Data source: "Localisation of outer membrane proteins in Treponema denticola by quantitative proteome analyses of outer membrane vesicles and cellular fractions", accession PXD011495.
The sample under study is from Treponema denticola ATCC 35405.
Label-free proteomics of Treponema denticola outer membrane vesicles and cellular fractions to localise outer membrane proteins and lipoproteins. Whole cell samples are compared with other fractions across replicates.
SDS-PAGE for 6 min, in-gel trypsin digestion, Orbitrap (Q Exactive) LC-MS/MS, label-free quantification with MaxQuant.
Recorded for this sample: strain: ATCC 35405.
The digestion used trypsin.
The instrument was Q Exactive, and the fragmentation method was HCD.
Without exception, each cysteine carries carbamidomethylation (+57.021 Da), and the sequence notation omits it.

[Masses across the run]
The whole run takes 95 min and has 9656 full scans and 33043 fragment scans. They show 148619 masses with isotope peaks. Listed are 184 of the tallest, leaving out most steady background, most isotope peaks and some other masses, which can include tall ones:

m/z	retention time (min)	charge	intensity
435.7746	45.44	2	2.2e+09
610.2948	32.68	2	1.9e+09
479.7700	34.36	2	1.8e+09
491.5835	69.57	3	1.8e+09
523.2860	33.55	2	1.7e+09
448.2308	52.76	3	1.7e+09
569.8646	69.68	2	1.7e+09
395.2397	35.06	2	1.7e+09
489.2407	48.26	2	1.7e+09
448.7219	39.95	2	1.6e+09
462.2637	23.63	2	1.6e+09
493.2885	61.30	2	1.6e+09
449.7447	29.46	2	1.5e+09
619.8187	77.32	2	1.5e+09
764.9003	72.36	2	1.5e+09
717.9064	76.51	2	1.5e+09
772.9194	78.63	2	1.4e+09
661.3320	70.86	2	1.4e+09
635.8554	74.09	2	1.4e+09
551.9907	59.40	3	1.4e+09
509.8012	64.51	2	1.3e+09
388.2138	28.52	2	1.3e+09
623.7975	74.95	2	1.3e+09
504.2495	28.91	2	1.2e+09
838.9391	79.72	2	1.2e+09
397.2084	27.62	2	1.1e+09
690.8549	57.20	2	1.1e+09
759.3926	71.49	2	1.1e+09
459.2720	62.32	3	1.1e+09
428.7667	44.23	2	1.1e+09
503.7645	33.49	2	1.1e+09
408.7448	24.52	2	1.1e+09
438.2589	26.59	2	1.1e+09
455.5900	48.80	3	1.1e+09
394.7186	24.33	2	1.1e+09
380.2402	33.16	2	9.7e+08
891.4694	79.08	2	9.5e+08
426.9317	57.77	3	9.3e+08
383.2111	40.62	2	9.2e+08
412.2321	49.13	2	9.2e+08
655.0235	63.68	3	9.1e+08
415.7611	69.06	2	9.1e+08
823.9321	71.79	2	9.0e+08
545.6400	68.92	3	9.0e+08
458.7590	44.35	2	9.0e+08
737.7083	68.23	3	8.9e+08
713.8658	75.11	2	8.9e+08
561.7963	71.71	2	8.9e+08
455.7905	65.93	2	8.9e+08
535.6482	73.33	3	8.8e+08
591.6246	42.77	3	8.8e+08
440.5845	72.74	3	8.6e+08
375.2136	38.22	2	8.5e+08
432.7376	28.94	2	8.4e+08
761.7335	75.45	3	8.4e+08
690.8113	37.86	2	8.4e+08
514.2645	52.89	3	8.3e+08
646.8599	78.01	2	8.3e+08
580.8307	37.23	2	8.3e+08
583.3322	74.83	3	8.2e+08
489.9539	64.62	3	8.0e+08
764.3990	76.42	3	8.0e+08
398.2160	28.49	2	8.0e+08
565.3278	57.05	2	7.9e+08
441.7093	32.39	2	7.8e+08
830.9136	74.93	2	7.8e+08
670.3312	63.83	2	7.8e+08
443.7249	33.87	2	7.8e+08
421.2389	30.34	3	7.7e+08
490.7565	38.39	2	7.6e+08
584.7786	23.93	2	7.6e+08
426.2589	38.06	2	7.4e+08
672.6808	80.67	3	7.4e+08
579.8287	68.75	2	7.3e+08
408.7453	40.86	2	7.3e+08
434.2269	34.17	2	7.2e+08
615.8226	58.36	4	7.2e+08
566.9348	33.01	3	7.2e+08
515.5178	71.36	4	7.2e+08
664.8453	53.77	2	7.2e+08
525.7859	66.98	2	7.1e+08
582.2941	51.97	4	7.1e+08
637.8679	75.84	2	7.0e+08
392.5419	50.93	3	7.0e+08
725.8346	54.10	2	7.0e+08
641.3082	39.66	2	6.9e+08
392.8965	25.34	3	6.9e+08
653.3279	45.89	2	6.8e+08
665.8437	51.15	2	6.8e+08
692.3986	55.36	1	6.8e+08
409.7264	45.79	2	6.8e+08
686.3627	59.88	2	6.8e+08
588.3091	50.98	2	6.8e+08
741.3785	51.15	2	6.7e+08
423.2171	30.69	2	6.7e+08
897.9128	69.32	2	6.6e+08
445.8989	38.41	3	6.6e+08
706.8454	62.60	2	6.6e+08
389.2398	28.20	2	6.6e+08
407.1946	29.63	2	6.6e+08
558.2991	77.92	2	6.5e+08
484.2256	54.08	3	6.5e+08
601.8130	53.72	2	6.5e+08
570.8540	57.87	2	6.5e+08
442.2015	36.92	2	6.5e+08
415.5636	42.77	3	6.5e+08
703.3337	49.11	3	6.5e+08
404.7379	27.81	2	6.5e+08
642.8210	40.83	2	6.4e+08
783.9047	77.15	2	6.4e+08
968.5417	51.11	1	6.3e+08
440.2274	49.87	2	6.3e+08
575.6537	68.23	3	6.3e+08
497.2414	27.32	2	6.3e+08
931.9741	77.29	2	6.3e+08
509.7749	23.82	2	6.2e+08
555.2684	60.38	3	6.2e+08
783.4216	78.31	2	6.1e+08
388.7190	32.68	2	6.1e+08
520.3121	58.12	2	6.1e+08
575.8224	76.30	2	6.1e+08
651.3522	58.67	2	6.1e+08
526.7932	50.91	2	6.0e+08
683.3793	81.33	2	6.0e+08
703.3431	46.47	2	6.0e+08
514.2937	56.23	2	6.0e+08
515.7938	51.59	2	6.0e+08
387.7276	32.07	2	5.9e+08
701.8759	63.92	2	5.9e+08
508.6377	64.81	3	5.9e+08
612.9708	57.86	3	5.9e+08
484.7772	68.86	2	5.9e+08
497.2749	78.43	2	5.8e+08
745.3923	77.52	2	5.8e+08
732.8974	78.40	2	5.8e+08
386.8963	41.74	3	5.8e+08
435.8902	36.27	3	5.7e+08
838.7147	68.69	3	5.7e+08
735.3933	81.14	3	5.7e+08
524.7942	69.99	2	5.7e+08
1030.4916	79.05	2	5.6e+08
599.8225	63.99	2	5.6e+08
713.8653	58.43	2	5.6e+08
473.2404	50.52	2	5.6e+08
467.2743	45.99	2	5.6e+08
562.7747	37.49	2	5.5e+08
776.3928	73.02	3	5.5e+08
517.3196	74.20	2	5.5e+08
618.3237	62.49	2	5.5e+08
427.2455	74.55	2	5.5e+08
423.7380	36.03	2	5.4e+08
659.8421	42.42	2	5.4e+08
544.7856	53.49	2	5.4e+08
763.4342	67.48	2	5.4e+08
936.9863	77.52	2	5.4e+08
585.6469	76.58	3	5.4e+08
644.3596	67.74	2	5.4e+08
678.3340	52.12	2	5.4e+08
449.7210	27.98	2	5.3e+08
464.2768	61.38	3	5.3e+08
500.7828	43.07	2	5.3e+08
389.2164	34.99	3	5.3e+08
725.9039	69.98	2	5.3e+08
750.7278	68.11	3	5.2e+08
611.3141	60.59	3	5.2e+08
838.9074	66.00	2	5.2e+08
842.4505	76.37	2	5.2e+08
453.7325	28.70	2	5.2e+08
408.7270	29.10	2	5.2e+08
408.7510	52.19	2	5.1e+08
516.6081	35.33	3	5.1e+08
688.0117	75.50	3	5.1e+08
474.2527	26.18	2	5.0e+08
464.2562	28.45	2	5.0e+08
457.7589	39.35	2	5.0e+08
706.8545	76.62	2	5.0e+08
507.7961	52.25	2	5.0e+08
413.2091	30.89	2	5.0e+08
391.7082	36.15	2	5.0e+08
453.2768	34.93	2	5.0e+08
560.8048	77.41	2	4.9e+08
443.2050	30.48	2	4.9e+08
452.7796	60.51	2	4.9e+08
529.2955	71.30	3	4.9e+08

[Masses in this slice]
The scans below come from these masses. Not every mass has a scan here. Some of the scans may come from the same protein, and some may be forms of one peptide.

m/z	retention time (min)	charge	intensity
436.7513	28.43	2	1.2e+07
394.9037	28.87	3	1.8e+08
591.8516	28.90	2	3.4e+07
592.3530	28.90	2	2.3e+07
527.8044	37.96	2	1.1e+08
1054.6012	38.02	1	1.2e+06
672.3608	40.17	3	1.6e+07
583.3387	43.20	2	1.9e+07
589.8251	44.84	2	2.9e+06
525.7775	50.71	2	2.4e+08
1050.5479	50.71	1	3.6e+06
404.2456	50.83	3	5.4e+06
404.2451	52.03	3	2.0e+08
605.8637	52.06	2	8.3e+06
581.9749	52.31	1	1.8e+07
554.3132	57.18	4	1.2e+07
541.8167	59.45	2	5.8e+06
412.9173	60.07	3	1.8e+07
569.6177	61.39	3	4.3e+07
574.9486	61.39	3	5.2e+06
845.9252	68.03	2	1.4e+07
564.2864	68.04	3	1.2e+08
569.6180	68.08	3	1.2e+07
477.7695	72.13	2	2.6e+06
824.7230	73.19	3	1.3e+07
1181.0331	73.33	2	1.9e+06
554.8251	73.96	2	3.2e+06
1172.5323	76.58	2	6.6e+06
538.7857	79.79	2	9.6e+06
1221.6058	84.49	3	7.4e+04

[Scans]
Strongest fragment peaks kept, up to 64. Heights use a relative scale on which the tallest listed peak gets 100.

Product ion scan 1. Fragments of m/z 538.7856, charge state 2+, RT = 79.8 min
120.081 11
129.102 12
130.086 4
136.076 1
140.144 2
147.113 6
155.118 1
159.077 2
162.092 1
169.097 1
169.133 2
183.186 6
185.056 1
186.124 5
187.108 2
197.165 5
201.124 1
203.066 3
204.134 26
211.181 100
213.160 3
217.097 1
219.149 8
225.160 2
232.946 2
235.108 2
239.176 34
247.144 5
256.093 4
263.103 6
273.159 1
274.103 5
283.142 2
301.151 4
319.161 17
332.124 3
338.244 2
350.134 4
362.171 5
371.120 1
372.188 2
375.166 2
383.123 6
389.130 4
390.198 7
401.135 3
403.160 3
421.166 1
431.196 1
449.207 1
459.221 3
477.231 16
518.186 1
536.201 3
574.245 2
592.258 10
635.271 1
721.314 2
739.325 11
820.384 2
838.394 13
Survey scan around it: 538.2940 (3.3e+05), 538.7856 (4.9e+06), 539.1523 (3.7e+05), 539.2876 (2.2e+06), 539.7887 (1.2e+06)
Explained peaks: [(147.113, "y1"), (204.134, "y2"), (319.161, "y3"), (390.198, "y4"), (477.231, "y5"), (592.258, "y6"), (739.325, "y7"), (838.394, "y8"), (239.176, "b2"), (338.244, "b3"), (129.102, "y1-H2O"), (130.086, "y1-NH3"), (186.124, "y2-H2O"), (187.108, "y2-NH3"), (301.151, "y3-H2O"), (372.188, "y4-H2O"), (459.221, "y5-H2O"), (574.245, "y6-H2O"), (721.314, "y7-H2O"), (820.384, "y8-H2O"), (211.181, "a2"), (159.077, "int(SA)"), (185.056, "int(DS-H2O)"), (203.066, "int(DS)"), (219.149, "int(VF-CO)"), (235.108, "int(FD-CO)"), (247.144, "int(VF)"), (256.093, "int(DSA-H2O)"), (263.103, "int(FD)"), (274.103, "int(DSA)"), (332.124, "int(FDS-H2O)"), (350.134, "int(FDS)"), (362.171, "int(VFD)"), (389.130, "int(DSAD)"), (120.081, "immonium F")]
Interpretation: [Delta:H(2)C(2)]-LVVFDSADGK
Confidence: highly likely, 85%
Other contenders: anything else [less likely, 15%]
Source protein: Protease complex-associated polypeptide (prcA, F7ITJ4)

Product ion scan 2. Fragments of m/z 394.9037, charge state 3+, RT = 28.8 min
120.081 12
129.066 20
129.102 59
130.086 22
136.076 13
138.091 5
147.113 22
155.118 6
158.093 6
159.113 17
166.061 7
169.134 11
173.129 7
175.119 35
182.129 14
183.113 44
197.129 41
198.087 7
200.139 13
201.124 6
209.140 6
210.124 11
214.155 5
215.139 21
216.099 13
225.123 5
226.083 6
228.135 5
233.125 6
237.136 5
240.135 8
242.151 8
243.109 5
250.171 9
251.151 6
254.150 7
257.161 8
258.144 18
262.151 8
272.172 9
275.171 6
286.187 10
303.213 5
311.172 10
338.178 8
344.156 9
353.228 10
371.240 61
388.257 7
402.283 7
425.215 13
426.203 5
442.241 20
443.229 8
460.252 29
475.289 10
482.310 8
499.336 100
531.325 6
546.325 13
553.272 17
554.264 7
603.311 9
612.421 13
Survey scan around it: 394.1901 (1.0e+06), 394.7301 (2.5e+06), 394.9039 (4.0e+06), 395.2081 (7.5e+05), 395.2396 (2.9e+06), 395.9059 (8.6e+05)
Explained peaks: [(147.113, "y1"), (303.213, "y2"), (402.283, "y3"), (499.336, "y4"), (250.171, "y4 2+"), (612.421, "y5"), (228.135, "b2"), (443.229, "b4"), (129.102, "y1-H2O"), (130.086, "y1-NH3"), (286.187, "y2-NH3"), (482.310, "y4-NH3"), (210.124, "b2-H2O"), (311.172, "b3-H2O"), (425.215, "b4-H2O"), (426.203, "b4-NH3"), (553.272, "b5-H2O"), (554.264, "b5-NH3"), (200.139, "a2"), (344.156, "int(TNQ)"), (353.228, "int(PVR)")]
Interpretation: QVTNQLPVRK
Confidence: almost certain, 99%
Source protein: Protease complex-associated polypeptide (prcA, F7ITJ4)

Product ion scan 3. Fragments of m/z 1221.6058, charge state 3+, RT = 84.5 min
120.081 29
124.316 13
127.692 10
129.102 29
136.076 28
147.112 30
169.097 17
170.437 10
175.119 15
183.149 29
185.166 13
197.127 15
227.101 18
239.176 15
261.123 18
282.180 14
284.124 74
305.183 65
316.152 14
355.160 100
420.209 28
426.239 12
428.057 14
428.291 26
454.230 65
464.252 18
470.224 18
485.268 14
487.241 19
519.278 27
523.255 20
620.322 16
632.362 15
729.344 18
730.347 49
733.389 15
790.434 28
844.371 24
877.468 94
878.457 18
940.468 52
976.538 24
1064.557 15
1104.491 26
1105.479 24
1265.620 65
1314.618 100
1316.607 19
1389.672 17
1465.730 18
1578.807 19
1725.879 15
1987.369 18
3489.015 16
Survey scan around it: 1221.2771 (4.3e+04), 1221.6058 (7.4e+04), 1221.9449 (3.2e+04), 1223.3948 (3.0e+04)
Explained peaks: [(147.112, "y1"), (305.183, "y3"), (420.209, "y4"), (519.278, "y5"), (632.362, "y6"), (790.434, "y8"), (877.468, "y9"), (976.538, "y10"), (1265.620, "y13"), (1465.730, "y15"), (1578.807, "y16"), (729.344, "b7"), (844.371, "b8"), (1104.491, "b10"), (1314.618, "b12"), (129.102, "y1-H2O"), (169.097, "int(PA)"), (227.101, "int(EP)"), (261.123, "int(PY)"), (282.180, "int(IPA)"), (284.124, "int(PAD)"), (316.152, "int(SVE)"), (355.160, "int(PADA)"), (454.230, "int(PADAV)"), (470.224, "int(PEKD)"), (730.347, "int(PEKDPY)"), (136.076, "immonium Y")]
Interpretation: SASEPEKDPYPIPADAVSVEITVSDSVSGTLVDGTK isolated at M+2
Confidence: highly likely, 90%
Source protein: Protease complex-associated polypeptide (prcA, F7ITJ4)

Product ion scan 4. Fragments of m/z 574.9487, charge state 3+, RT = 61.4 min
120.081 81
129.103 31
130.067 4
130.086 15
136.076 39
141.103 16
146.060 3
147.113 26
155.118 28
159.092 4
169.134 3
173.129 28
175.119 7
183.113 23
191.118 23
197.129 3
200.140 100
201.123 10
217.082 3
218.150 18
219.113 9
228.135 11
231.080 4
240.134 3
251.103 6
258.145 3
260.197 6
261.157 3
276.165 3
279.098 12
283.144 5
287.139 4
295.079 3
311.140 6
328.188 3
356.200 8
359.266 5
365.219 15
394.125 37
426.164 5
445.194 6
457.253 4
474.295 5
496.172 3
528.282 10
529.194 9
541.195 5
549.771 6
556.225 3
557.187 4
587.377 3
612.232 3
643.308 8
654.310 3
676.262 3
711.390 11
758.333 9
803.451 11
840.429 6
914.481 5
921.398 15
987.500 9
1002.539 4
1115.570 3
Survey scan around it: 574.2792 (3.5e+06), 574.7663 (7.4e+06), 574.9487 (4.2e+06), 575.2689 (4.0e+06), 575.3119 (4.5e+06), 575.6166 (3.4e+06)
Explained peaks: [(175.119, "y1"), (276.165, "y2"), (711.390, "y6"), (356.200, "y6 2+"), (840.429, "y7"), (987.500, "y8"), (1115.570, "y9"), (201.123, "b2"), (549.771, "y9-NH3 2+"), (183.113, "b2-H2O"), (173.129, "a2"), (120.081, "immonium F")]
Interpretation: SLM[Oxidation]M[Oxidation]LQFEHGQITR
Confidence: almost certain, 99%
Source protein: Protease complex-associated polypeptide (prcA, F7ITJ4)
Likely co-fragmented peptide: NIYDDYFAK, charge 2, m/z 574.77; its peaks: y1 147.113, y2 218.150, b2 228.135, y3 365.219, y4 528.282, y5 643.308, y6 758.333, y7 921.398

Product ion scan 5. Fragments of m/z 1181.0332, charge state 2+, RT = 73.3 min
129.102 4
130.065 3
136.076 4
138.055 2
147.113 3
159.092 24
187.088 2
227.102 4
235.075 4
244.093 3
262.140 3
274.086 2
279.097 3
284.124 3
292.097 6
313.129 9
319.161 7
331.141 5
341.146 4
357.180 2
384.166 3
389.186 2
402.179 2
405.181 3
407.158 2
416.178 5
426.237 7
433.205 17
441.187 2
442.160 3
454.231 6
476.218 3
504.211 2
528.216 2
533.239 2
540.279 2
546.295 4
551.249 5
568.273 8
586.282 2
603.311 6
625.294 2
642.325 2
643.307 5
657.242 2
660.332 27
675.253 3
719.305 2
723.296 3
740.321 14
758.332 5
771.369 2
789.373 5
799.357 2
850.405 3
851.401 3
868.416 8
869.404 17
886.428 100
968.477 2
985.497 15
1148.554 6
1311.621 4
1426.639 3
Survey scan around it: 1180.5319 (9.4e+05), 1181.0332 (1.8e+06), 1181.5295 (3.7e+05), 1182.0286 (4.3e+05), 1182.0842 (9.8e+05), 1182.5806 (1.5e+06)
Explained peaks: [(147.113, "y1"), (262.140, "y2"), (319.161, "y3"), (433.205, "y4"), (546.295, "y5"), (603.311, "y6"), (660.332, "y7"), (789.373, "y8"), (886.428, "y9"), (985.497, "y10"), (1148.554, "y11"), (1311.621, "y12"), (1426.639, "y13"), (331.141, "b3"), (402.179, "b4"), (129.102, "y1-H2O"), (416.178, "y4-NH3"), (586.282, "y6-NH3"), (642.325, "y7-H2O"), (643.307, "y7-NH3"), (771.369, "y8-H2O"), (868.416, "y9-H2O"), (869.404, "y9-NH3"), (968.477, "y10-NH3"), (313.129, "b3-H2O"), (384.166, "b4-H2O"), (441.187, "b5-H2O"), (528.216, "b6-H2O"), (675.253, "b7-H2O"), (227.102, "int(PE)"), (235.075, "int(SM[Oxidation])"), (244.093, "int(QD)"), (274.086, "int(GSM[Oxidation]-H2O)"), (279.097, "int(DY)"), (284.124, "int(PEG)"), (292.097, "int(GSM[Oxidation])"), (341.146, "int(PEGG)"), (357.180, "int(LQD)"), (389.186, "int(M[Oxidation]LQ)"), (405.181, "int(GSM[Oxidation]L)"), (407.158, "int(QDY)"), (442.160, "int(DYY)"), (454.231, "int(PEGGL)"), (476.218, "int(SM[Oxidation]LQ)"), (504.211, "int(M[Oxidation]LQD)"), (568.273, "int(PEGGLN)"), (136.076, "immonium Y"), (159.092, "immonium W")]
Interpretation: GSWAGSM[Oxidation]LQDYYVPEGGLNGDK isolated at M+1
Confidence: almost certain, 99%
Source protein: Protease complex-associated polypeptide (prcA, F7ITJ4)

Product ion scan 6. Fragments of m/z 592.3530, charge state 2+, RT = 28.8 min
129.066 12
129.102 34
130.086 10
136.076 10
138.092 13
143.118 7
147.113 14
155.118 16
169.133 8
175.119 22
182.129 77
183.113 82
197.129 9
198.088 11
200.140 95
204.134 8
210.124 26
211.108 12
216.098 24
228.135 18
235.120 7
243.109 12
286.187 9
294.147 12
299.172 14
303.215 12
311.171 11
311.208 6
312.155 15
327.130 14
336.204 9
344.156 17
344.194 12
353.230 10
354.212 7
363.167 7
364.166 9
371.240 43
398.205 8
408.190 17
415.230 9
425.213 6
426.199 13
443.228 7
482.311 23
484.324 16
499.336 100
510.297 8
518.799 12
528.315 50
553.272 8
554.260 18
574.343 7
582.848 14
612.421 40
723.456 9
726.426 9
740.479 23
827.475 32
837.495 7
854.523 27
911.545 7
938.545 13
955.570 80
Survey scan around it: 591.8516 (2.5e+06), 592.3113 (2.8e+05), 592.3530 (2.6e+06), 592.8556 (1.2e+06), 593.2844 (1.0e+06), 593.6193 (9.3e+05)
Explained peaks: [(147.113, "y1"), (303.215, "y2"), (499.336, "y4"), (612.421, "y5"), (740.479, "y6"), (854.523, "y7"), (955.570, "y8"), (228.135, "b2"), (443.228, "b4"), (518.799, "b9 2+"), (129.102, "y1-H2O"), (130.086, "y1-NH3"), (286.187, "y2-NH3"), (482.311, "y4-NH3"), (723.456, "y6-NH3"), (837.495, "y7-NH3"), (938.545, "y8-NH3"), (210.124, "b2-H2O"), (211.108, "b2-NH3"), (311.171, "b3-H2O"), (312.155, "b3-NH3"), (425.213, "b4-H2O"), (426.199, "b4-NH3"), (553.272, "b5-H2O"), (554.260, "b5-NH3"), (200.140, "a2"), (415.230, "a4"), (582.848, "prec-H2O 2+"), (169.133, "int(PV-CO)"), (197.129, "int(PV)"), (198.088, "int(TN-H2O)"), (216.098, "int(TN)"), (243.109, "int(NQ)"), (344.156, "int(TNQ)"), (353.230, "int(PVR)")]
Interpretation: QVTNQLPVRK isolated at M+1
Confidence: almost certain, 99%
Source protein: Protease complex-associated polypeptide (prcA, F7ITJ4)

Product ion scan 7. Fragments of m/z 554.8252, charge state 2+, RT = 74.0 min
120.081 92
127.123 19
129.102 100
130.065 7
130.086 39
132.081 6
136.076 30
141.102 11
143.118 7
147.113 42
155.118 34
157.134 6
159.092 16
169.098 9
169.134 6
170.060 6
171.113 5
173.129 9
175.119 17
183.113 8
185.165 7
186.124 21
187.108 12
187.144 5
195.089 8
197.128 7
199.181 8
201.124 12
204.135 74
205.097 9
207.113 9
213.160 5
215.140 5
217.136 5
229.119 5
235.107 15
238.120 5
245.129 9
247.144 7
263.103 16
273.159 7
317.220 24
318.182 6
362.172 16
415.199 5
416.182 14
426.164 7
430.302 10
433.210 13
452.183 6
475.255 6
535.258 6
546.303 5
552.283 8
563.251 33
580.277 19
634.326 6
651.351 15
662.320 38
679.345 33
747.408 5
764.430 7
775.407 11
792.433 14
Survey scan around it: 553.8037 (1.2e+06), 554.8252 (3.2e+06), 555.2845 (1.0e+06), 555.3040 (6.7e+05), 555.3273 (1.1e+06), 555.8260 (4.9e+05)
Explained peaks: [(147.113, "y1"), (204.135, "y2"), (317.220, "y3"), (430.302, "y4"), (155.118, "b1"), (318.182, "b2"), (433.210, "b3"), (580.277, "b4"), (679.345, "b5"), (792.433, "b6"), (129.102, "y1-H2O"), (130.086, "y1-NH3"), (186.124, "y2-H2O"), (187.108, "y2-NH3"), (415.199, "b3-H2O"), (416.182, "b3-NH3"), (563.251, "b4-NH3"), (662.320, "b5-NH3"), (775.407, "b6-NH3"), (127.123, "a1"), (552.283, "a4"), (651.351, "a5"), (143.118, "int(LG-CO)"), (171.113, "int(LG)"), (185.165, "int(VL-CO)"), (213.160, "int(VL)"), (235.107, "int(DF-CO)"), (247.144, "int(FV)"), (263.103, "int(DF)"), (362.172, "int(DFV)"), (426.164, "int(YDF)"), (475.255, "int(DFVL)"), (120.081, "immonium F"), (136.076, "immonium Y")]
Interpretation: [Delta:H(2)C(2)]-KYDFVLLGK
Confidence: highly likely, 90%
Source protein: Protease complex-associated polypeptide (prcA, F7ITJ4)

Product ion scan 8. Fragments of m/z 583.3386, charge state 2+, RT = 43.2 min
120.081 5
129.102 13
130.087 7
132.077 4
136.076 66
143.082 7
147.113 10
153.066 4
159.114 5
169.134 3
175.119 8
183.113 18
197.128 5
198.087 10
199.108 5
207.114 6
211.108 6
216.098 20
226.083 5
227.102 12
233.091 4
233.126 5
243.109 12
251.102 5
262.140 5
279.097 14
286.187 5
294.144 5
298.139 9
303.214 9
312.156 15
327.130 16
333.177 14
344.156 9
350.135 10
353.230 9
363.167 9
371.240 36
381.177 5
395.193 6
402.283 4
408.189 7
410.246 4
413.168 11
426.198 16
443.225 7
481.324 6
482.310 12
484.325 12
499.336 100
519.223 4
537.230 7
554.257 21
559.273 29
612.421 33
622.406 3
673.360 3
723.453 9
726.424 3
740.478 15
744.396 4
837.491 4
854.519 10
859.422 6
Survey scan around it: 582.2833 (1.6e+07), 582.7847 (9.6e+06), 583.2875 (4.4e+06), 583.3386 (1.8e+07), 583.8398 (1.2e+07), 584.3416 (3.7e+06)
Compared with scan 2, this peptide measures about 17.03 Da lighter. Shared peaks include scan 2's y1, y2, y3, y4 and y5. Moved by the same mass: that scan's b2 to 211.108, b4 to 426.198.
Explained peaks: [(147.113, "y1"), (303.214, "y2"), (402.283, "y3"), (499.336, "y4"), (612.421, "y5"), (740.478, "y6"), (854.519, "y7"), (211.108, "b2"), (312.156, "b3"), (426.198, "b4"), (554.257, "b5"), (129.102, "y1-H2O"), (130.087, "y1-NH3"), (286.187, "y2-NH3"), (481.324, "y4-H2O"), (482.310, "y4-NH3"), (723.453, "y6-NH3"), (837.491, "y7-NH3"), (294.144, "b3-H2O"), (408.189, "b4-H2O"), (537.230, "b5-NH3"), (183.113, "a2"), (169.134, "int(PV-CO)"), (197.128, "int(PV)"), (198.087, "int(TN-H2O)"), (216.098, "int(TN)"), (243.109, "int(NQ)"), (344.156, "int(TNQ)"), (353.230, "int(PVR)"), (443.225, "int(VTNQ)")]
Interpretation: [Gln->pyro-Glu]-QVTNQLPVRK
Confidence: almost certain, 99%
Source protein: Protease complex-associated polypeptide (prcA, F7ITJ4)

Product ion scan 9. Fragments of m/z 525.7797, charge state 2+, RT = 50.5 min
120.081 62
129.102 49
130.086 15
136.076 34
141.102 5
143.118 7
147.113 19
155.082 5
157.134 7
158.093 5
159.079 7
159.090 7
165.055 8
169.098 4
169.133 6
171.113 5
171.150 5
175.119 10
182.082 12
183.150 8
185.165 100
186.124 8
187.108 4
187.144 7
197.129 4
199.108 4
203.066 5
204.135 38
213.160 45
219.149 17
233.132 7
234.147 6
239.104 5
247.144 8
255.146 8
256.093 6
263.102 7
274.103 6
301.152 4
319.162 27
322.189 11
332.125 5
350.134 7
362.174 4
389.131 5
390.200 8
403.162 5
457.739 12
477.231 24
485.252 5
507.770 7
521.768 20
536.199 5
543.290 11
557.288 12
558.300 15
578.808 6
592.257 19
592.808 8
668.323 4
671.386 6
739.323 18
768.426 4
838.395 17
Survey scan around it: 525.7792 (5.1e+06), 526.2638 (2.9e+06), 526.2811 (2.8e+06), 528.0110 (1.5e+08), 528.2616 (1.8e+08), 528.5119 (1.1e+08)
Compared with scan 1, the neutral mass is about 26.01 Da lighter. Recurring here: that scan's y1, y2, y3, y4, y5, y6, y7 and y8. Moved by the same mass: scan 1's b2 to 213.160.
Explained peaks: [(147.113, "y1"), (204.135, "y2"), (319.162, "y3"), (390.200, "y4"), (477.231, "y5"), (592.257, "y6"), (739.323, "y7"), (838.395, "y8"), (213.160, "b2"), (129.102, "y1-H2O"), (130.086, "y1-NH3"), (186.124, "y2-H2O"), (187.108, "y2-NH3"), (301.152, "y3-H2O"), (185.165, "a2"), (203.066, "int(DS)"), (219.149, "int(VF-CO)"), (247.144, "int(VF)"), (256.093, "int(DSA-H2O)"), (263.102, "int(FD)"), (274.103, "int(DSA)"), (332.125, "int(FDS-H2O)"), (350.134, "int(FDS)"), (362.174, "int(VFD)"), (389.131, "int(DSAD)"), (120.081, "immonium F")]
Interpretation: LVVFDSADGK
Confidence: almost certain, 99%
Source protein: Protease complex-associated polypeptide (prcA, F7ITJ4)

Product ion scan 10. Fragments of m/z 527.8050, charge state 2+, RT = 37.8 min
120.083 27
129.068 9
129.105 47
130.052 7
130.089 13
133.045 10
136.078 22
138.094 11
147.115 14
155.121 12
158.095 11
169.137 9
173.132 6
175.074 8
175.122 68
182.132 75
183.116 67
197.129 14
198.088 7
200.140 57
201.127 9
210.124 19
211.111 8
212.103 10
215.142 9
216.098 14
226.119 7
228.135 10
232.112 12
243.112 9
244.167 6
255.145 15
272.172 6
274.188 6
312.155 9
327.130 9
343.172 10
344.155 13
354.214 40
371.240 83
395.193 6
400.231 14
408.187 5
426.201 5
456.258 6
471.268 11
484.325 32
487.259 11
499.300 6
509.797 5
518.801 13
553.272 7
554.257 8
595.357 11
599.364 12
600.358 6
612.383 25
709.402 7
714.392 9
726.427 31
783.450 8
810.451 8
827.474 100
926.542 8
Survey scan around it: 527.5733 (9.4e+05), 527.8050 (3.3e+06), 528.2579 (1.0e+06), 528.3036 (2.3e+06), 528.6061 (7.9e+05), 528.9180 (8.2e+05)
Compared with scan 2, this peptide measures about 128.09 Da lighter. Recurring here: that scan's b2. Moved by the same mass: scan 2's y3 to 274.188 (y2 here), y4 to 371.240 (y3 here), y5 to 484.325 (y4 here).
Explained peaks: [(274.188, "y2"), (371.240, "y3"), (484.325, "y4"), (612.383, "y5"), (726.427, "y6"), (827.474, "y7"), (926.542, "y8"), (228.135, "b2"), (158.095, "y1-NH3"), (354.214, "y3-NH3"), (595.357, "y5-NH3"), (709.402, "y6-NH3"), (810.451, "y7-NH3"), (210.124, "b2-H2O"), (211.111, "b2-NH3"), (312.155, "b3-NH3"), (426.201, "b4-NH3"), (553.272, "b5-H2O"), (554.257, "b5-NH3"), (200.140, "a2"), (518.801, "prec-H2O 2+"), (197.129, "int(PV)"), (198.088, "int(TN-H2O)"), (216.098, "int(TN)"), (344.155, "int(TNQ)")]
Interpretation: QVTNQLPVR
Confidence: almost certain, 99%
Source protein: Protease complex-associated polypeptide (prcA, F7ITJ4)

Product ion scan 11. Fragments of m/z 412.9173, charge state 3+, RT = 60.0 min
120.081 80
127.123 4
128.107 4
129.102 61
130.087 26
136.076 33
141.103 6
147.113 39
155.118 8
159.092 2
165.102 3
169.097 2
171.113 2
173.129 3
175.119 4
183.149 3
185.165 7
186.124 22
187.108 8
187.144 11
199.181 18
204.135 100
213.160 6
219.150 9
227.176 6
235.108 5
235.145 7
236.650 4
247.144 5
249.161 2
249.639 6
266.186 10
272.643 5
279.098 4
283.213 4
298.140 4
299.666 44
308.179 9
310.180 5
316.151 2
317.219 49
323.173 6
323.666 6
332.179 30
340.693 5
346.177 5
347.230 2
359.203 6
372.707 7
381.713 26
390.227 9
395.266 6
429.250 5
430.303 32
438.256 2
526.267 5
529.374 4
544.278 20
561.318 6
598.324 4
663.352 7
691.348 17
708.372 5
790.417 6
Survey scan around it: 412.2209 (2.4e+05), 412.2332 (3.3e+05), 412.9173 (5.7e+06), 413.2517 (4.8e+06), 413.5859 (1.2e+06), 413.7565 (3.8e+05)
Against scan 7, the neutral mass is about 128.09 Da heavier. Shared peaks include that scan's b1, y1, y2, y3 and y4. Shifted by that mass: scan 7's b4 to 708.372 (b5 here).
Explained peaks: [(147.113, "y1"), (204.135, "y2"), (317.219, "y3"), (430.303, "y4"), (529.374, "y5"), (155.118, "b1"), (283.213, "b2"), (708.372, "b5"), (129.102, "y1-H2O"), (130.087, "y1-NH3"), (186.124, "y2-H2O"), (187.108, "y2-NH3"), (266.186, "b2-NH3"), (429.250, "b3-NH3"), (544.278, "b4-NH3"), (272.643, "b4-NH3 2+"), (691.348, "b5-NH3"), (346.177, "b5-NH3 2+"), (790.417, "b6-NH3"), (127.123, "a1"), (171.113, "int(LG)"), (185.165, "int(VL-CO)"), (199.181, "int(LL-CO)"), (213.160, "int(VL)"), (219.150, "int(FV-CO)"), (227.176, "int(LL)"), (247.144, "int(FV)"), (279.098, "int(YD)"), (120.081, "immonium F"), (136.076, "immonium Y")]
Interpretation: [Delta:H(2)C(2)]-KKYDFVLLGK
Confidence: highly likely, 90%
Source protein: Protease complex-associated polypeptide (prcA, F7ITJ4)

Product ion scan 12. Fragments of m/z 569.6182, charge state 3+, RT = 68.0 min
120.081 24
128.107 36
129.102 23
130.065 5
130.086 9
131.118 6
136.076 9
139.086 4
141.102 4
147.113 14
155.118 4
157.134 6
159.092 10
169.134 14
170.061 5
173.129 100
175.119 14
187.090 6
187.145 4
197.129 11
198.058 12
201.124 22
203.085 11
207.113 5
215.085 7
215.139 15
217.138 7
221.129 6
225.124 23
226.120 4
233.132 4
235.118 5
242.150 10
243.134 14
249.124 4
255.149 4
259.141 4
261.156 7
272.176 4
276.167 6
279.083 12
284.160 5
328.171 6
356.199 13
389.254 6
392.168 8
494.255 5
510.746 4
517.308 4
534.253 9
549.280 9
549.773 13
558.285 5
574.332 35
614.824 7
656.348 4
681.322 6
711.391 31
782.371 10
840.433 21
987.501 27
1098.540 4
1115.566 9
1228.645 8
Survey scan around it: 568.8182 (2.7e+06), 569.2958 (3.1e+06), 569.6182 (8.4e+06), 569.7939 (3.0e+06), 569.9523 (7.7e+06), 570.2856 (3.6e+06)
Against scan 4, the neutral mass is about 15.99 Da lighter. The peaks in common include that scan's b2, y1, y2, y6, y6 2+, y7, y8 and y9.
Explained peaks: [(175.119, "y1"), (276.167, "y2"), (389.254, "y3"), (517.308, "y4"), (574.332, "y5"), (711.391, "y6"), (356.199, "y6 2+"), (840.433, "y7"), (987.501, "y8"), (494.255, "y8 2+"), (1115.566, "y9"), (558.285, "y9 2+"), (1228.645, "y10"), (614.824, "y10 2+"), (201.124, "b2"), (259.141, "y2-NH3"), (1098.540, "y9-NH3"), (549.280, "y9-H2O 2+"), (549.773, "y9-NH3 2+"), (656.348, "b6-CH4SO"), (173.129, "a2"), (187.145, "int(IT-CO)"), (197.129, "int(IT-H2O)"), (215.139, "int(IT)"), (242.150, "int(LQ)"), (279.083, "int(MM[Oxidation])"), (392.168, "int(LMM[Oxidation])"), (120.081, "immonium F")]
Interpretation: SLMM[Oxidation]LQFEHGQITR
Confidence: about even, 60%
Other contenders: SLM[Oxidation]MLQFEHGQITR [about even, 40%]
Source protein: Protease complex-associated polypeptide (prcA, F7ITJ4)

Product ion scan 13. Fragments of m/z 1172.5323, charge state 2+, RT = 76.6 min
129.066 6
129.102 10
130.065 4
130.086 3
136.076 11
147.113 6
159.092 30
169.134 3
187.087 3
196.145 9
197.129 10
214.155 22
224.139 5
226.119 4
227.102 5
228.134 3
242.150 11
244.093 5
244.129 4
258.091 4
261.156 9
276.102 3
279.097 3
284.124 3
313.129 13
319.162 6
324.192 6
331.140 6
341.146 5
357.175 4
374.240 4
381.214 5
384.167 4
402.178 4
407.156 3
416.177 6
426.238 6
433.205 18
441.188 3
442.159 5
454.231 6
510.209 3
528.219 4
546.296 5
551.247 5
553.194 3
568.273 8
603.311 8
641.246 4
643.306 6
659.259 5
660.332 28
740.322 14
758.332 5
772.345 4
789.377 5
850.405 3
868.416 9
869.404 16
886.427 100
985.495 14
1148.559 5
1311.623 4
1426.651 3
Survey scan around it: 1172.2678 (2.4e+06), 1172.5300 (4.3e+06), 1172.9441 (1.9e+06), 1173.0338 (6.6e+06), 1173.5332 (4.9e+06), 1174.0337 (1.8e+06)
Explained peaks: [(147.113, "y1"), (319.162, "y3"), (433.205, "y4"), (603.311, "y6"), (660.332, "y7"), (789.377, "y8"), (886.427, "y9"), (985.495, "y10"), (1148.559, "y11"), (1311.623, "y12"), (1426.651, "y13"), (331.140, "b3"), (402.178, "b4"), (129.102, "y1-H2O"), (130.086, "y1-NH3"), (244.129, "y2-H2O"), (416.177, "y4-NH3"), (643.306, "y7-NH3"), (868.416, "y9-H2O"), (869.404, "y9-NH3"), (313.129, "b3-H2O"), (384.167, "b4-H2O"), (441.188, "b5-H2O"), (528.219, "b6-H2O"), (659.259, "b7-H2O"), (772.345, "b8-H2O"), (129.066, "int(AG)"), (169.134, "int(VP-CO)"), (197.129, "int(VP)"), (214.155, "int(LQ-CO)"), (227.102, "int(PE)"), (228.134, "int(LN)"), (242.150, "int(LQ)"), (244.093, "int(QD)"), (258.091, "int(GSM-H2O)"), (276.102, "int(GSM)"), (279.097, "int(DY)"), (284.124, "int(PEG)"), (341.146, "int(PEGG)"), (357.175, "int(LQD)"), (407.156, "int(QDY)"), (442.159, "int(DYY)"), (454.231, "int(PEGGL)"), (568.273, "int(PEGGLN)"), (136.076, "immonium Y"), (159.092, "immonium W")]
Interpretation: GSWAGSMLQDYYVPEGGLNGDK
Confidence: almost certain, 99%
Source protein: Protease complex-associated polypeptide (prcA, F7ITJ4)

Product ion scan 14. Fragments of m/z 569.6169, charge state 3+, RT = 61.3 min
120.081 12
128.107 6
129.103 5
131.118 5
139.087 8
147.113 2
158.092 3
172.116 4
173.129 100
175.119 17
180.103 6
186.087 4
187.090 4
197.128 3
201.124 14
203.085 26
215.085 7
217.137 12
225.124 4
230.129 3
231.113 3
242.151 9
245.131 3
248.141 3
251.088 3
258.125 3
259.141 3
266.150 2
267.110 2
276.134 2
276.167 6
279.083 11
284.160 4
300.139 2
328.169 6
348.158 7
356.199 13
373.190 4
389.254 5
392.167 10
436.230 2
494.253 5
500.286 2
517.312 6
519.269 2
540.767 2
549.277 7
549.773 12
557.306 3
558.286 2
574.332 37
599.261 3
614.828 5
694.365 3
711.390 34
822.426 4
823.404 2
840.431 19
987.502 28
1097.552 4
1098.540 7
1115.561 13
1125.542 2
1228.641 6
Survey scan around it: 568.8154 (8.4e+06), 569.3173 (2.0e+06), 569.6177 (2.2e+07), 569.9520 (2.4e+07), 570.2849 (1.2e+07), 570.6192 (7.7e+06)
Relative to scan 4, this peptide measures about 16.00 Da lighter. Shared peaks include scan 4's b2, y1, y2, y6, y6 2+, y7, y8 and y9.
Explained peaks: [(175.119, "y1"), (276.167, "y2"), (389.254, "y3"), (517.312, "y4"), (574.332, "y5"), (711.390, "y6"), (356.199, "y6 2+"), (840.431, "y7"), (987.502, "y8"), (494.253, "y8 2+"), (1115.561, "y9"), (558.286, "y9 2+"), (1228.641, "y10"), (614.828, "y10 2+"), (201.124, "b2"), (348.158, "b3"), (158.092, "y1-NH3"), (259.141, "y2-NH3"), (500.286, "y4-NH3"), (557.306, "y5-NH3"), (694.365, "y6-NH3"), (822.426, "y7-H2O"), (823.404, "y7-NH3"), (1097.552, "y9-H2O"), (1098.540, "y9-NH3"), (549.277, "y9-H2O 2+"), (549.773, "y9-NH3 2+"), (284.160, "b3-CH4SO"), (173.129, "a2"), (186.087, "int(GQ)"), (217.137, "int(ML-CO)"), (242.151, "int(LQ)"), (245.131, "int(ML)"), (248.141, "int(QF-CO)"), (251.088, "int(M[Oxidation]M-CO)"), (267.110, "int(EH)"), (276.134, "int(QF)"), (279.083, "int(M[Oxidation]M)"), (373.190, "int(MLQ)"), (392.167, "int(LM[Oxidation]M)"), (436.230, "int(HGQI)"), (120.081, "immonium F")]
Interpretation: SLM[Oxidation]MLQFEHGQITR
Confidence: highly likely, 95%
Source protein: Protease complex-associated polypeptide (prcA, F7ITJ4)

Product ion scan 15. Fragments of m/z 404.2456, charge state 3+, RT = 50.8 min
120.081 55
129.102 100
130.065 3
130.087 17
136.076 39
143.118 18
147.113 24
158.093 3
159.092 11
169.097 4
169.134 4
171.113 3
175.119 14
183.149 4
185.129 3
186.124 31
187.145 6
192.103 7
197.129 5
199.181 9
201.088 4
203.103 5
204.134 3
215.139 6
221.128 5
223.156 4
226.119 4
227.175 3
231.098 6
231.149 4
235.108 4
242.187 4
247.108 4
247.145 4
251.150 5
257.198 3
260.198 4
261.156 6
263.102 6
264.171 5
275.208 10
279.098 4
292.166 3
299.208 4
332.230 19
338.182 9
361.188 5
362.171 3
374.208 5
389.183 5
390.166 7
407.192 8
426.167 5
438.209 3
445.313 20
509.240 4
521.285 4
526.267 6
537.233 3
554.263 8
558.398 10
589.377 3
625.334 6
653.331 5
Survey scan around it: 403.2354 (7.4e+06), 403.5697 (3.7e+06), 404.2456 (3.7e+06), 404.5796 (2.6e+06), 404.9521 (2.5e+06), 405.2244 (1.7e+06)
Explained peaks: [(147.113, "y1"), (275.208, "y2"), (332.230, "y3"), (445.313, "y4"), (558.398, "y5"), (292.166, "b2"), (407.192, "b3"), (554.263, "b4"), (653.331, "b5"), (129.102, "y1-H2O"), (130.087, "y1-NH3"), (257.198, "y2-H2O"), (389.183, "b3-H2O"), (390.166, "b3-NH3"), (537.233, "b4-NH3"), (264.171, "a2"), (526.267, "a4"), (625.334, "a5"), (143.118, "int(LG-CO)"), (171.113, "int(LG)"), (186.124, "int(GK)"), (199.181, "int(LL-CO)"), (227.175, "int(LL)"), (235.108, "int(DF-CO)"), (247.145, "int(FV)"), (263.102, "int(DF)"), (279.098, "int(YD)"), (299.208, "int(LGK)"), (362.171, "int(DFV)"), (426.167, "int(YDF)"), (120.081, "immonium F"), (136.076, "immonium Y")]
Interpretation: KYDFVLLGKK
Confidence: almost certain, 99%
Source protein: Protease complex-associated polypeptide (prcA, F7ITJ4)

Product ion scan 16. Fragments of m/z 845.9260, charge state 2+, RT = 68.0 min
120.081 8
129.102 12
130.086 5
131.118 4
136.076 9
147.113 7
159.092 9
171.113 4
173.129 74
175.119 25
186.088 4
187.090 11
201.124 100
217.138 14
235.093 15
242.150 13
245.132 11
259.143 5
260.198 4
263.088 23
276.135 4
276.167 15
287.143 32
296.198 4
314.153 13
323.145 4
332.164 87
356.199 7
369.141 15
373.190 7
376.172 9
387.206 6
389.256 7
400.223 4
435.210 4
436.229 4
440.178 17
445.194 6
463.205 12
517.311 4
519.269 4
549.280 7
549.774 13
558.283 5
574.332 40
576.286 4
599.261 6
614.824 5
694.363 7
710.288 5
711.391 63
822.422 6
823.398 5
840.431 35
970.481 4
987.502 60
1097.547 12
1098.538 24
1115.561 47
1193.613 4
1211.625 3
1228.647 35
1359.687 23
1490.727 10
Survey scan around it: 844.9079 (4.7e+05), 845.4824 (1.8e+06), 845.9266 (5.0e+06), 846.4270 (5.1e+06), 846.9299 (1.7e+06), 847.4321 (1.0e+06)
Relative to scan 14, this peptide measures about 15.99 Da lighter. Shared peaks include scan 14's y5, y6, y7, y8, y9, y9 2+, y10 and y10 2+. Shifted by that mass: that scan's b3 to 332.164.
Explained peaks: [(175.119, "y1"), (276.167, "y2"), (389.256, "y3"), (517.311, "y4"), (574.332, "y5"), (711.391, "y6"), (840.431, "y7"), (987.502, "y8"), (1115.561, "y9"), (558.283, "y9 2+"), (1228.647, "y10"), (614.824, "y10 2+"), (1359.687, "y11"), (1490.727, "y12"), (201.124, "b2"), (332.164, "b3"), (463.205, "b4"), (576.286, "b5"), (259.143, "y2-NH3"), (694.363, "y6-NH3"), (822.422, "y7-H2O"), (970.481, "y8-NH3"), (1097.547, "y9-H2O"), (1098.538, "y9-NH3"), (549.280, "y9-H2O 2+"), (549.774, "y9-NH3 2+"), (1211.625, "y10-NH3"), (314.153, "b3-H2O"), (445.194, "b4-H2O"), (173.129, "a2"), (435.210, "a4"), (186.088, "int(GQ)"), (217.138, "int(LM-CO)"), (235.093, "int(MM-CO)"), (242.150, "int(LQ)"), (245.132, "int(LM)"), (263.088, "int(MM)"), (276.135, "int(QF)"), (323.145, "int(HGQ)"), (373.190, "int(MLQ)"), (376.172, "int(LMM)"), (436.229, "int(HGQI)"), (120.081, "immonium F")]
Interpretation: SLMMLQFEHGQITR
Confidence: almost certain, 99%
Source protein: Protease complex-associated polypeptide (prcA, F7ITJ4)

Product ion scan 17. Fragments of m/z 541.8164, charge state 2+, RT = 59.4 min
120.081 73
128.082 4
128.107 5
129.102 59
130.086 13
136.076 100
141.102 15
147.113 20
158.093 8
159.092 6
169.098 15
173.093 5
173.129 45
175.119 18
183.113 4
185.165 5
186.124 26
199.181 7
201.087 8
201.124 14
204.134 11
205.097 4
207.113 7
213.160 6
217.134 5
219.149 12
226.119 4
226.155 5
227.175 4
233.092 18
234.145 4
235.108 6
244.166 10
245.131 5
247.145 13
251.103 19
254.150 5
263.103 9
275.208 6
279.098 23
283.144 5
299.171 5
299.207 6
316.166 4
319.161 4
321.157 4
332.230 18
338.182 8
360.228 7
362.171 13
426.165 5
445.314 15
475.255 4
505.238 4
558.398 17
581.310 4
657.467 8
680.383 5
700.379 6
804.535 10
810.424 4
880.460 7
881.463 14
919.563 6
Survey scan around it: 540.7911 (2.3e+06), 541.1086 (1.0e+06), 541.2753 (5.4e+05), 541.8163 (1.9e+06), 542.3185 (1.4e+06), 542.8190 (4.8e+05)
Compared with scan 15, the neutral mass is about 128.10 Da lighter. The peaks in common include that scan's y1, y2, y3, y4 and y5. Moved by the same mass: that scan's b3 to 279.098 (b2 here), b4 to 426.165 (b3 here).
Explained peaks: [(147.113, "y1"), (275.208, "y2"), (332.230, "y3"), (445.314, "y4"), (558.398, "y5"), (657.467, "y6"), (804.535, "y7"), (919.563, "y8"), (279.098, "b2"), (426.165, "b3"), (129.102, "y1-H2O"), (130.086, "y1-NH3"), (251.103, "a2"), (185.165, "int(VL-CO)"), (186.124, "int(GK)"), (199.181, "int(LL-CO)"), (213.160, "int(VL)"), (219.149, "int(FV-CO)"), (227.175, "int(LL)"), (235.108, "int(DF-CO)"), (247.145, "int(FV)"), (263.103, "int(DF)"), (299.207, "int(LGK)"), (360.228, "int(FVL)"), (362.171, "int(DFV)"), (475.255, "int(DFVL)"), (120.081, "immonium F"), (136.076, "immonium Y")]
Interpretation: YDFVLLGKK
Confidence: almost certain, 99%
Source protein: Protease complex-associated polypeptide (prcA, F7ITJ4)

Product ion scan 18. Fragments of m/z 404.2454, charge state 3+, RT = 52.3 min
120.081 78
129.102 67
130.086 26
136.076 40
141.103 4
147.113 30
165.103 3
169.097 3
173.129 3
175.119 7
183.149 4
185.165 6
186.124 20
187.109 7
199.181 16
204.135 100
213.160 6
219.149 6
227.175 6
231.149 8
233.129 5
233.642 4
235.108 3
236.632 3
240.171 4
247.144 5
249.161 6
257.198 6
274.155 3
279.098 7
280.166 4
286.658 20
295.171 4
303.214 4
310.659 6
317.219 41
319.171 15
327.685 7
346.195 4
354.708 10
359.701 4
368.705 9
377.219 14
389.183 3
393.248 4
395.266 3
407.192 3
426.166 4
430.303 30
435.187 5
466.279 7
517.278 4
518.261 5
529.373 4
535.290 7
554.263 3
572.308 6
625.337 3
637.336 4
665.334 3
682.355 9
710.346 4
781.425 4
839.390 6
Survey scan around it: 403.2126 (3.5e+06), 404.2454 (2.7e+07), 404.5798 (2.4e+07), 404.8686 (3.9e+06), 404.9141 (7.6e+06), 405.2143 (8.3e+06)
Compared with scan 11, this peptide measures about 26.02 Da lighter. Shared peaks include scan 11's y1, y2, y3, y4 and y5. Moved by the same mass: scan 11's b2 to 257.198, b5 to 682.355.
Explained peaks: [(147.113, "y1"), (204.135, "y2"), (317.219, "y3"), (430.303, "y4"), (529.373, "y5"), (257.198, "b2"), (129.102, "b2 2+"), (535.290, "b4"), (682.355, "b5"), (781.425, "b6"), (130.086, "y1-NH3"), (186.124, "y2-H2O"), (187.109, "y2-NH3"), (240.171, "b2-NH3"), (517.278, "b4-H2O"), (518.261, "b4-NH3"), (665.334, "b5-NH3"), (185.165, "int(VL-CO)"), (199.181, "int(LL-CO)"), (213.160, "int(VL)"), (219.149, "int(FV-CO)"), (227.175, "int(LL)"), (247.144, "int(FV)"), (279.098, "int(YD)"), (407.192, "int(KYD)"), (426.166, "int(YDF)"), (554.263, "int(KYDF)"), (120.081, "immonium F"), (136.076, "immonium Y")]
Interpretation: KKYDFVLLGK
Confidence: almost certain, 99%
Source protein: Protease complex-associated polypeptide (prcA, F7ITJ4)

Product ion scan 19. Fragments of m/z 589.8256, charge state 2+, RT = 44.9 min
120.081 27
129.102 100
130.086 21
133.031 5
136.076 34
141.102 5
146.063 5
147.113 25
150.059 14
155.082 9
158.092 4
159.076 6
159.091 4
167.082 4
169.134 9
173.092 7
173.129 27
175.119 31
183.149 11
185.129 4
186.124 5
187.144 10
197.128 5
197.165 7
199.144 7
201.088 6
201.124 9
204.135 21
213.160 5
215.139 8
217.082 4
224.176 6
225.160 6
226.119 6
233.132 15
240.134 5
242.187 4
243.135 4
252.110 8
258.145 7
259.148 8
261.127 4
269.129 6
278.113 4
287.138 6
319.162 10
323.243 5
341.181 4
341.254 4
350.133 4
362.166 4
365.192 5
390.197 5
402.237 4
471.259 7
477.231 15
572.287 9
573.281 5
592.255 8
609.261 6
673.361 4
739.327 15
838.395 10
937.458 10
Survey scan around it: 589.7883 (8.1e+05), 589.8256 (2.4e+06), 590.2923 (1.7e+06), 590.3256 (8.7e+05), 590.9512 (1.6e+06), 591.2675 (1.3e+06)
Against scan 9, this peptide measures about 128.09 Da heavier. Recurring here: scan 9's y1, y2, y3, y4, y5, y6, y7 and y8. Moved by the same mass: scan 9's b2 to 341.254 (b3 here).
Explained peaks: [(147.113, "y1"), (204.135, "y2"), (319.162, "y3"), (390.197, "y4"), (477.231, "y5"), (592.255, "y6"), (739.327, "y7"), (838.395, "y8"), (937.458, "y9"), (242.187, "b2"), (341.254, "b3"), (129.102, "y1-H2O"), (130.086, "y1-NH3"), (186.124, "y2-H2O"), (224.176, "b2-H2O"), (225.160, "b2-NH3"), (323.243, "b3-H2O"), (350.133, "int(FDS)"), (120.081, "immonium F")]
Interpretation: KLVVFDSADGK
Confidence: almost certain, 99%
Source protein: Protease complex-associated polypeptide (prcA, F7ITJ4)

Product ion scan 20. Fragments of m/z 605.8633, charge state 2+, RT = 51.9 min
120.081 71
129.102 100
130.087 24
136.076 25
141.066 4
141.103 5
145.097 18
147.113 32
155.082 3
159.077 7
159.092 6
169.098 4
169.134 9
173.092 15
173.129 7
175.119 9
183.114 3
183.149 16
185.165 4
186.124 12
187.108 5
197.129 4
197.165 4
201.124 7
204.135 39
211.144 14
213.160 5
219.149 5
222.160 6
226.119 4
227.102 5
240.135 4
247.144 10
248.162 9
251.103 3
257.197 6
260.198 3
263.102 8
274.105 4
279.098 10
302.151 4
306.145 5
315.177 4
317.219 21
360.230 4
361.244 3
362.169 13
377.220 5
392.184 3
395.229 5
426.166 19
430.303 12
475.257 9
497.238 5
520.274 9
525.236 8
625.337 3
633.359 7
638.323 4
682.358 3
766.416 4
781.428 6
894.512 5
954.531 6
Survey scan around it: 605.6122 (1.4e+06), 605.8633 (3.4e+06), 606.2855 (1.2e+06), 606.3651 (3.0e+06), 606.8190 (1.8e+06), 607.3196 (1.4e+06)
The same neutral mass as scan 18, in a different charge state and at about the same time. Shared peaks include scan 18's b2, b5, b6, y1, y2, y3 and y4.
Explained peaks: [(147.113, "y1"), (204.135, "y2"), (317.219, "y3"), (430.303, "y4"), (954.531, "y8"), (257.197, "b2"), (682.358, "b5"), (781.428, "b6"), (894.512, "b7"), (129.102, "y1-H2O"), (130.087, "y1-NH3"), (186.124, "y2-H2O"), (187.108, "y2-NH3"), (360.230, "int(FVL)"), (362.169, "int(DFV)"), (426.166, "int(YDF)"), (475.257, "int(DFVL)"), (525.236, "int(YDFV)"), (120.081, "immonium F"), (136.076, "immonium Y")]
Interpretation: KKYDFVLLGK
Confidence: almost certain, 99%
Source protein: Protease complex-associated polypeptide (prcA, F7ITJ4)

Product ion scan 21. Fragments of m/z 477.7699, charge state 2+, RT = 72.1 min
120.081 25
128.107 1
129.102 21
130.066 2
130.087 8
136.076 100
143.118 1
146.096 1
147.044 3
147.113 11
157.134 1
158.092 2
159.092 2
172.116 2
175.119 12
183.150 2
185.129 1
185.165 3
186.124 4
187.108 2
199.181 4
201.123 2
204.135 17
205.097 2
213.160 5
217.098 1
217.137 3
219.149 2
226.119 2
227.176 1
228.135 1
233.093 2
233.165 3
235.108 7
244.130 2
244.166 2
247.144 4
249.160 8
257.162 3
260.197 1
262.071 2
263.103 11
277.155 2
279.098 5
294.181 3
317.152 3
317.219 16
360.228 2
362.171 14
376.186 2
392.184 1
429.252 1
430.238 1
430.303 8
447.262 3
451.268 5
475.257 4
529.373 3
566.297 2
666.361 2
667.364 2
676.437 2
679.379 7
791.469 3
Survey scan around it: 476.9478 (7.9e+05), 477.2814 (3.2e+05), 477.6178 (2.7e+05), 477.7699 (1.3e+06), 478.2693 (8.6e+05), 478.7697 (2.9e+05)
Compared with scan 17, this peptide measures about 128.09 Da lighter. Recurring here: scan 17's b2 and y1. Moved by the same mass: that scan's y3 to 204.135 (y2 here), y4 to 317.219 (y3 here), y5 to 430.303 (y4 here), y6 to 529.373 (y5 here), y7 to 676.437 (y6 here).
Explained peaks: [(147.113, "y1"), (204.135, "y2"), (317.219, "y3"), (430.303, "y4"), (529.373, "y5"), (676.437, "y6"), (791.469, "y7"), (279.098, "b2"), (129.102, "y1-H2O"), (130.087, "y1-NH3"), (186.124, "y2-H2O"), (187.108, "y2-NH3"), (185.165, "int(VL-CO)"), (199.181, "int(LL-CO)"), (213.160, "int(VL)"), (219.149, "int(FV-CO)"), (227.176, "int(LL)"), (235.108, "int(DF-CO)"), (247.144, "int(FV)"), (263.103, "int(DF)"), (360.228, "int(FVL)"), (362.171, "int(DFV)"), (475.257, "int(DFVL)"), (120.081, "immonium F"), (136.076, "immonium Y")]
Interpretation: YDFVLLGK
Confidence: almost certain, 99%
Source protein: Protease complex-associated polypeptide (prcA, F7ITJ4)

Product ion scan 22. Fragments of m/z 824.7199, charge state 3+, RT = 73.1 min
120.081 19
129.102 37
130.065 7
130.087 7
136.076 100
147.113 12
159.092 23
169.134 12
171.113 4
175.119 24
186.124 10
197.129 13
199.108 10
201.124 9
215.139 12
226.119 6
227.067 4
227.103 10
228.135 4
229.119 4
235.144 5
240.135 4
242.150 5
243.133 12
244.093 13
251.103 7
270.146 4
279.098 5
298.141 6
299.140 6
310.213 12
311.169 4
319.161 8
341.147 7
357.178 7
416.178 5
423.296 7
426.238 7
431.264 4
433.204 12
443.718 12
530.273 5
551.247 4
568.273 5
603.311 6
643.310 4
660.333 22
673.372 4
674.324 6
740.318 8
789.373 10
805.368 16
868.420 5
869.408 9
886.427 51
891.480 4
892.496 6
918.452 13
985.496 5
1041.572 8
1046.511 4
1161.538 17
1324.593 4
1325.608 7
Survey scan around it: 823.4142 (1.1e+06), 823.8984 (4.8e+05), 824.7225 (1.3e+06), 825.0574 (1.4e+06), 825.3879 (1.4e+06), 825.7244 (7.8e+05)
Against scan 13, this peptide measures about 128.09 Da heavier. Recurring here: that scan's y1, y3, y4, y6, y7, y8, y9 and y10. Moved by the same mass: that scan's b4 to 530.273 (b5 here).
Explained peaks: [(147.113, "y1"), (319.161, "y3"), (433.204, "y4"), (603.311, "y6"), (660.333, "y7"), (789.373, "y8"), (886.427, "y9"), (443.718, "y9 2+"), (985.496, "y10"), (186.124, "b2"), (530.273, "b5"), (674.324, "b7"), (805.368, "b8"), (918.452, "b9"), (1046.511, "b10"), (1161.538, "b11"), (1324.593, "b12"), (129.102, "y1-H2O"), (130.087, "y1-NH3"), (416.178, "y4-NH3"), (643.310, "y7-NH3"), (868.420, "y9-H2O"), (869.408, "y9-NH3"), (169.134, "int(VP-CO)"), (171.113, "int(GL)"), (197.129, "int(VP)"), (199.108, "int(PE-CO)"), (227.103, "int(PE)"), (228.135, "int(LN)"), (242.150, "int(LQ)"), (244.093, "int(QD)"), (251.103, "int(DY-CO)"), (279.098, "int(DY)"), (341.147, "int(PEGG)"), (357.178, "int(LQD)"), (568.273, "int(PEGGLN)"), (136.076, "immonium Y"), (159.092, "immonium W")]
Interpretation: KGSWAGSMLQDYYVPEGGLNGDK
Confidence: almost certain, 99%
Source protein: Protease complex-associated polypeptide (prcA, F7ITJ4)

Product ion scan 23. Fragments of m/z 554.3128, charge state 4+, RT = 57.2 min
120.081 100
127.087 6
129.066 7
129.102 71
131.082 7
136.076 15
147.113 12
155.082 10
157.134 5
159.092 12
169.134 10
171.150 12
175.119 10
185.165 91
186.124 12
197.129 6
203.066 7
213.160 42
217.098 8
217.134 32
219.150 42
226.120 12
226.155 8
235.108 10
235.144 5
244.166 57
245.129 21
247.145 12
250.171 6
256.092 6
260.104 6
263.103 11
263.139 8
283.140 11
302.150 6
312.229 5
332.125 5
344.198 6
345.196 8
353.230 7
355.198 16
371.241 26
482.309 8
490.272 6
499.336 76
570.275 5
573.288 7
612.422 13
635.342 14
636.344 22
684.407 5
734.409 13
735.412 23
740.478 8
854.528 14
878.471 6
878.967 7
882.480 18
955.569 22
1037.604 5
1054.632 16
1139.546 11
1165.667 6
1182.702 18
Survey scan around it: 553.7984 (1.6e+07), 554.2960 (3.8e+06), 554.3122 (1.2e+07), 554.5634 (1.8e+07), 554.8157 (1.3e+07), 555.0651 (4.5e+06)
Compared with scan 2, this peptide measures about 1031.53 Da heavier. The peaks in common include that scan's y1, y4, y4 2+ and y5.
Explained peaks: [(147.113, "y1"), (499.336, "y4"), (250.171, "y4 2+"), (612.422, "y5"), (740.478, "y6"), (854.528, "y7"), (955.569, "y8"), (1054.632, "y9"), (1182.702, "y10"), (684.407, "y12 2+"), (878.471, "y16 2+"), (213.160, "b2"), (312.229, "b3"), (129.102, "y1-H2O"), (482.309, "y4-NH3"), (1037.604, "y9-NH3"), (1165.667, "y10-NH3"), (185.165, "a2"), (169.134, "int(PV-CO)"), (186.124, "int(GK)"), (197.129, "int(PV)"), (203.066, "int(DS)"), (219.150, "int(VF-CO)"), (235.108, "int(FD-CO)"), (247.145, "int(VF)"), (263.103, "int(FD)"), (353.230, "int(PVR)"), (120.081, "immonium F"), (878.967, "y16 2+ isotope")]
Interpretation: LVVFDSADGKQVTNQLPVRK
Confidence: almost certain, 99%
Source protein: Protease complex-associated polypeptide (prcA, F7ITJ4)

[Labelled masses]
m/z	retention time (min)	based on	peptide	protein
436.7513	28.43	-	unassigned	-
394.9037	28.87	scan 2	QVTNQLPVRK	prcA
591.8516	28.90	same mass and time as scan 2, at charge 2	QVTNQLPVRK	prcA
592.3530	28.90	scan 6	QVTNQLPVRK isolated at M+1	prcA
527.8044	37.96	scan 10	QVTNQLPVR	prcA
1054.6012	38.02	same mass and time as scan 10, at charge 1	QVTNQLPVR	prcA
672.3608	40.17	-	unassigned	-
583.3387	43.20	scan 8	[Gln->pyro-Glu]-QVTNQLPVRK	prcA
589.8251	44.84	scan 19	KLVVFDSADGK	prcA
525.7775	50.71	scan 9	LVVFDSADGK	prcA
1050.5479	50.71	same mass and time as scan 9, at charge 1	LVVFDSADGK	prcA
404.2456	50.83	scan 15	KYDFVLLGKK	prcA
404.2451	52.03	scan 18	KKYDFVLLGK	prcA
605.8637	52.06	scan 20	KKYDFVLLGK	prcA
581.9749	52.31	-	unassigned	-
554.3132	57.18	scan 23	LVVFDSADGKQVTNQLPVRK	prcA
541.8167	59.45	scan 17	YDFVLLGKK	prcA
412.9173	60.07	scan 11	[Delta:H(2)C(2)]-KKYDFVLLGK	prcA
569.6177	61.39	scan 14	SLM[Oxidation]MLQFEHGQITR	prcA
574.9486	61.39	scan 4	SLM[Oxidation]M[Oxidation]LQFEHGQITR	prcA
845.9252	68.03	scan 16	SLMMLQFEHGQITR	prcA
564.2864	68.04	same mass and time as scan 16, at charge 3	SLMMLQFEHGQITR	prcA
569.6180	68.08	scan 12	SLMM[Oxidation]LQFEHGQITR (site uncertain)	prcA
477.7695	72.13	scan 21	YDFVLLGK	prcA
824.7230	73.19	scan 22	KGSWAGSMLQDYYVPEGGLNGDK	prcA
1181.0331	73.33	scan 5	GSWAGSM[Oxidation]LQDYYVPEGGLNGDK isolated at M+1	prcA
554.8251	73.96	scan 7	[Delta:H(2)C(2)]-KYDFVLLGK	prcA
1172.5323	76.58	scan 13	GSWAGSMLQDYYVPEGGLNGDK	prcA
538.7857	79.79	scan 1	[Delta:H(2)C(2)]-LVVFDSADGK	prcA
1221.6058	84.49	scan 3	SASEPEKDPYPIPADAVSVEITVSDSVSGTLVDGTK isolated at M+2	prcA

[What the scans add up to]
- Scans 1, 2, 3, 4, 5, 6, 7, 8, 9, 10, 11, 12, 13, 14, 15, 16, 17, 18, 19, 20, 21, 22 and 23: 14 peptides of Protease complex-associated polypeptide (prcA, F7ITJ4). These scans cover residues 29-84 and 95-141 of its 639 residues.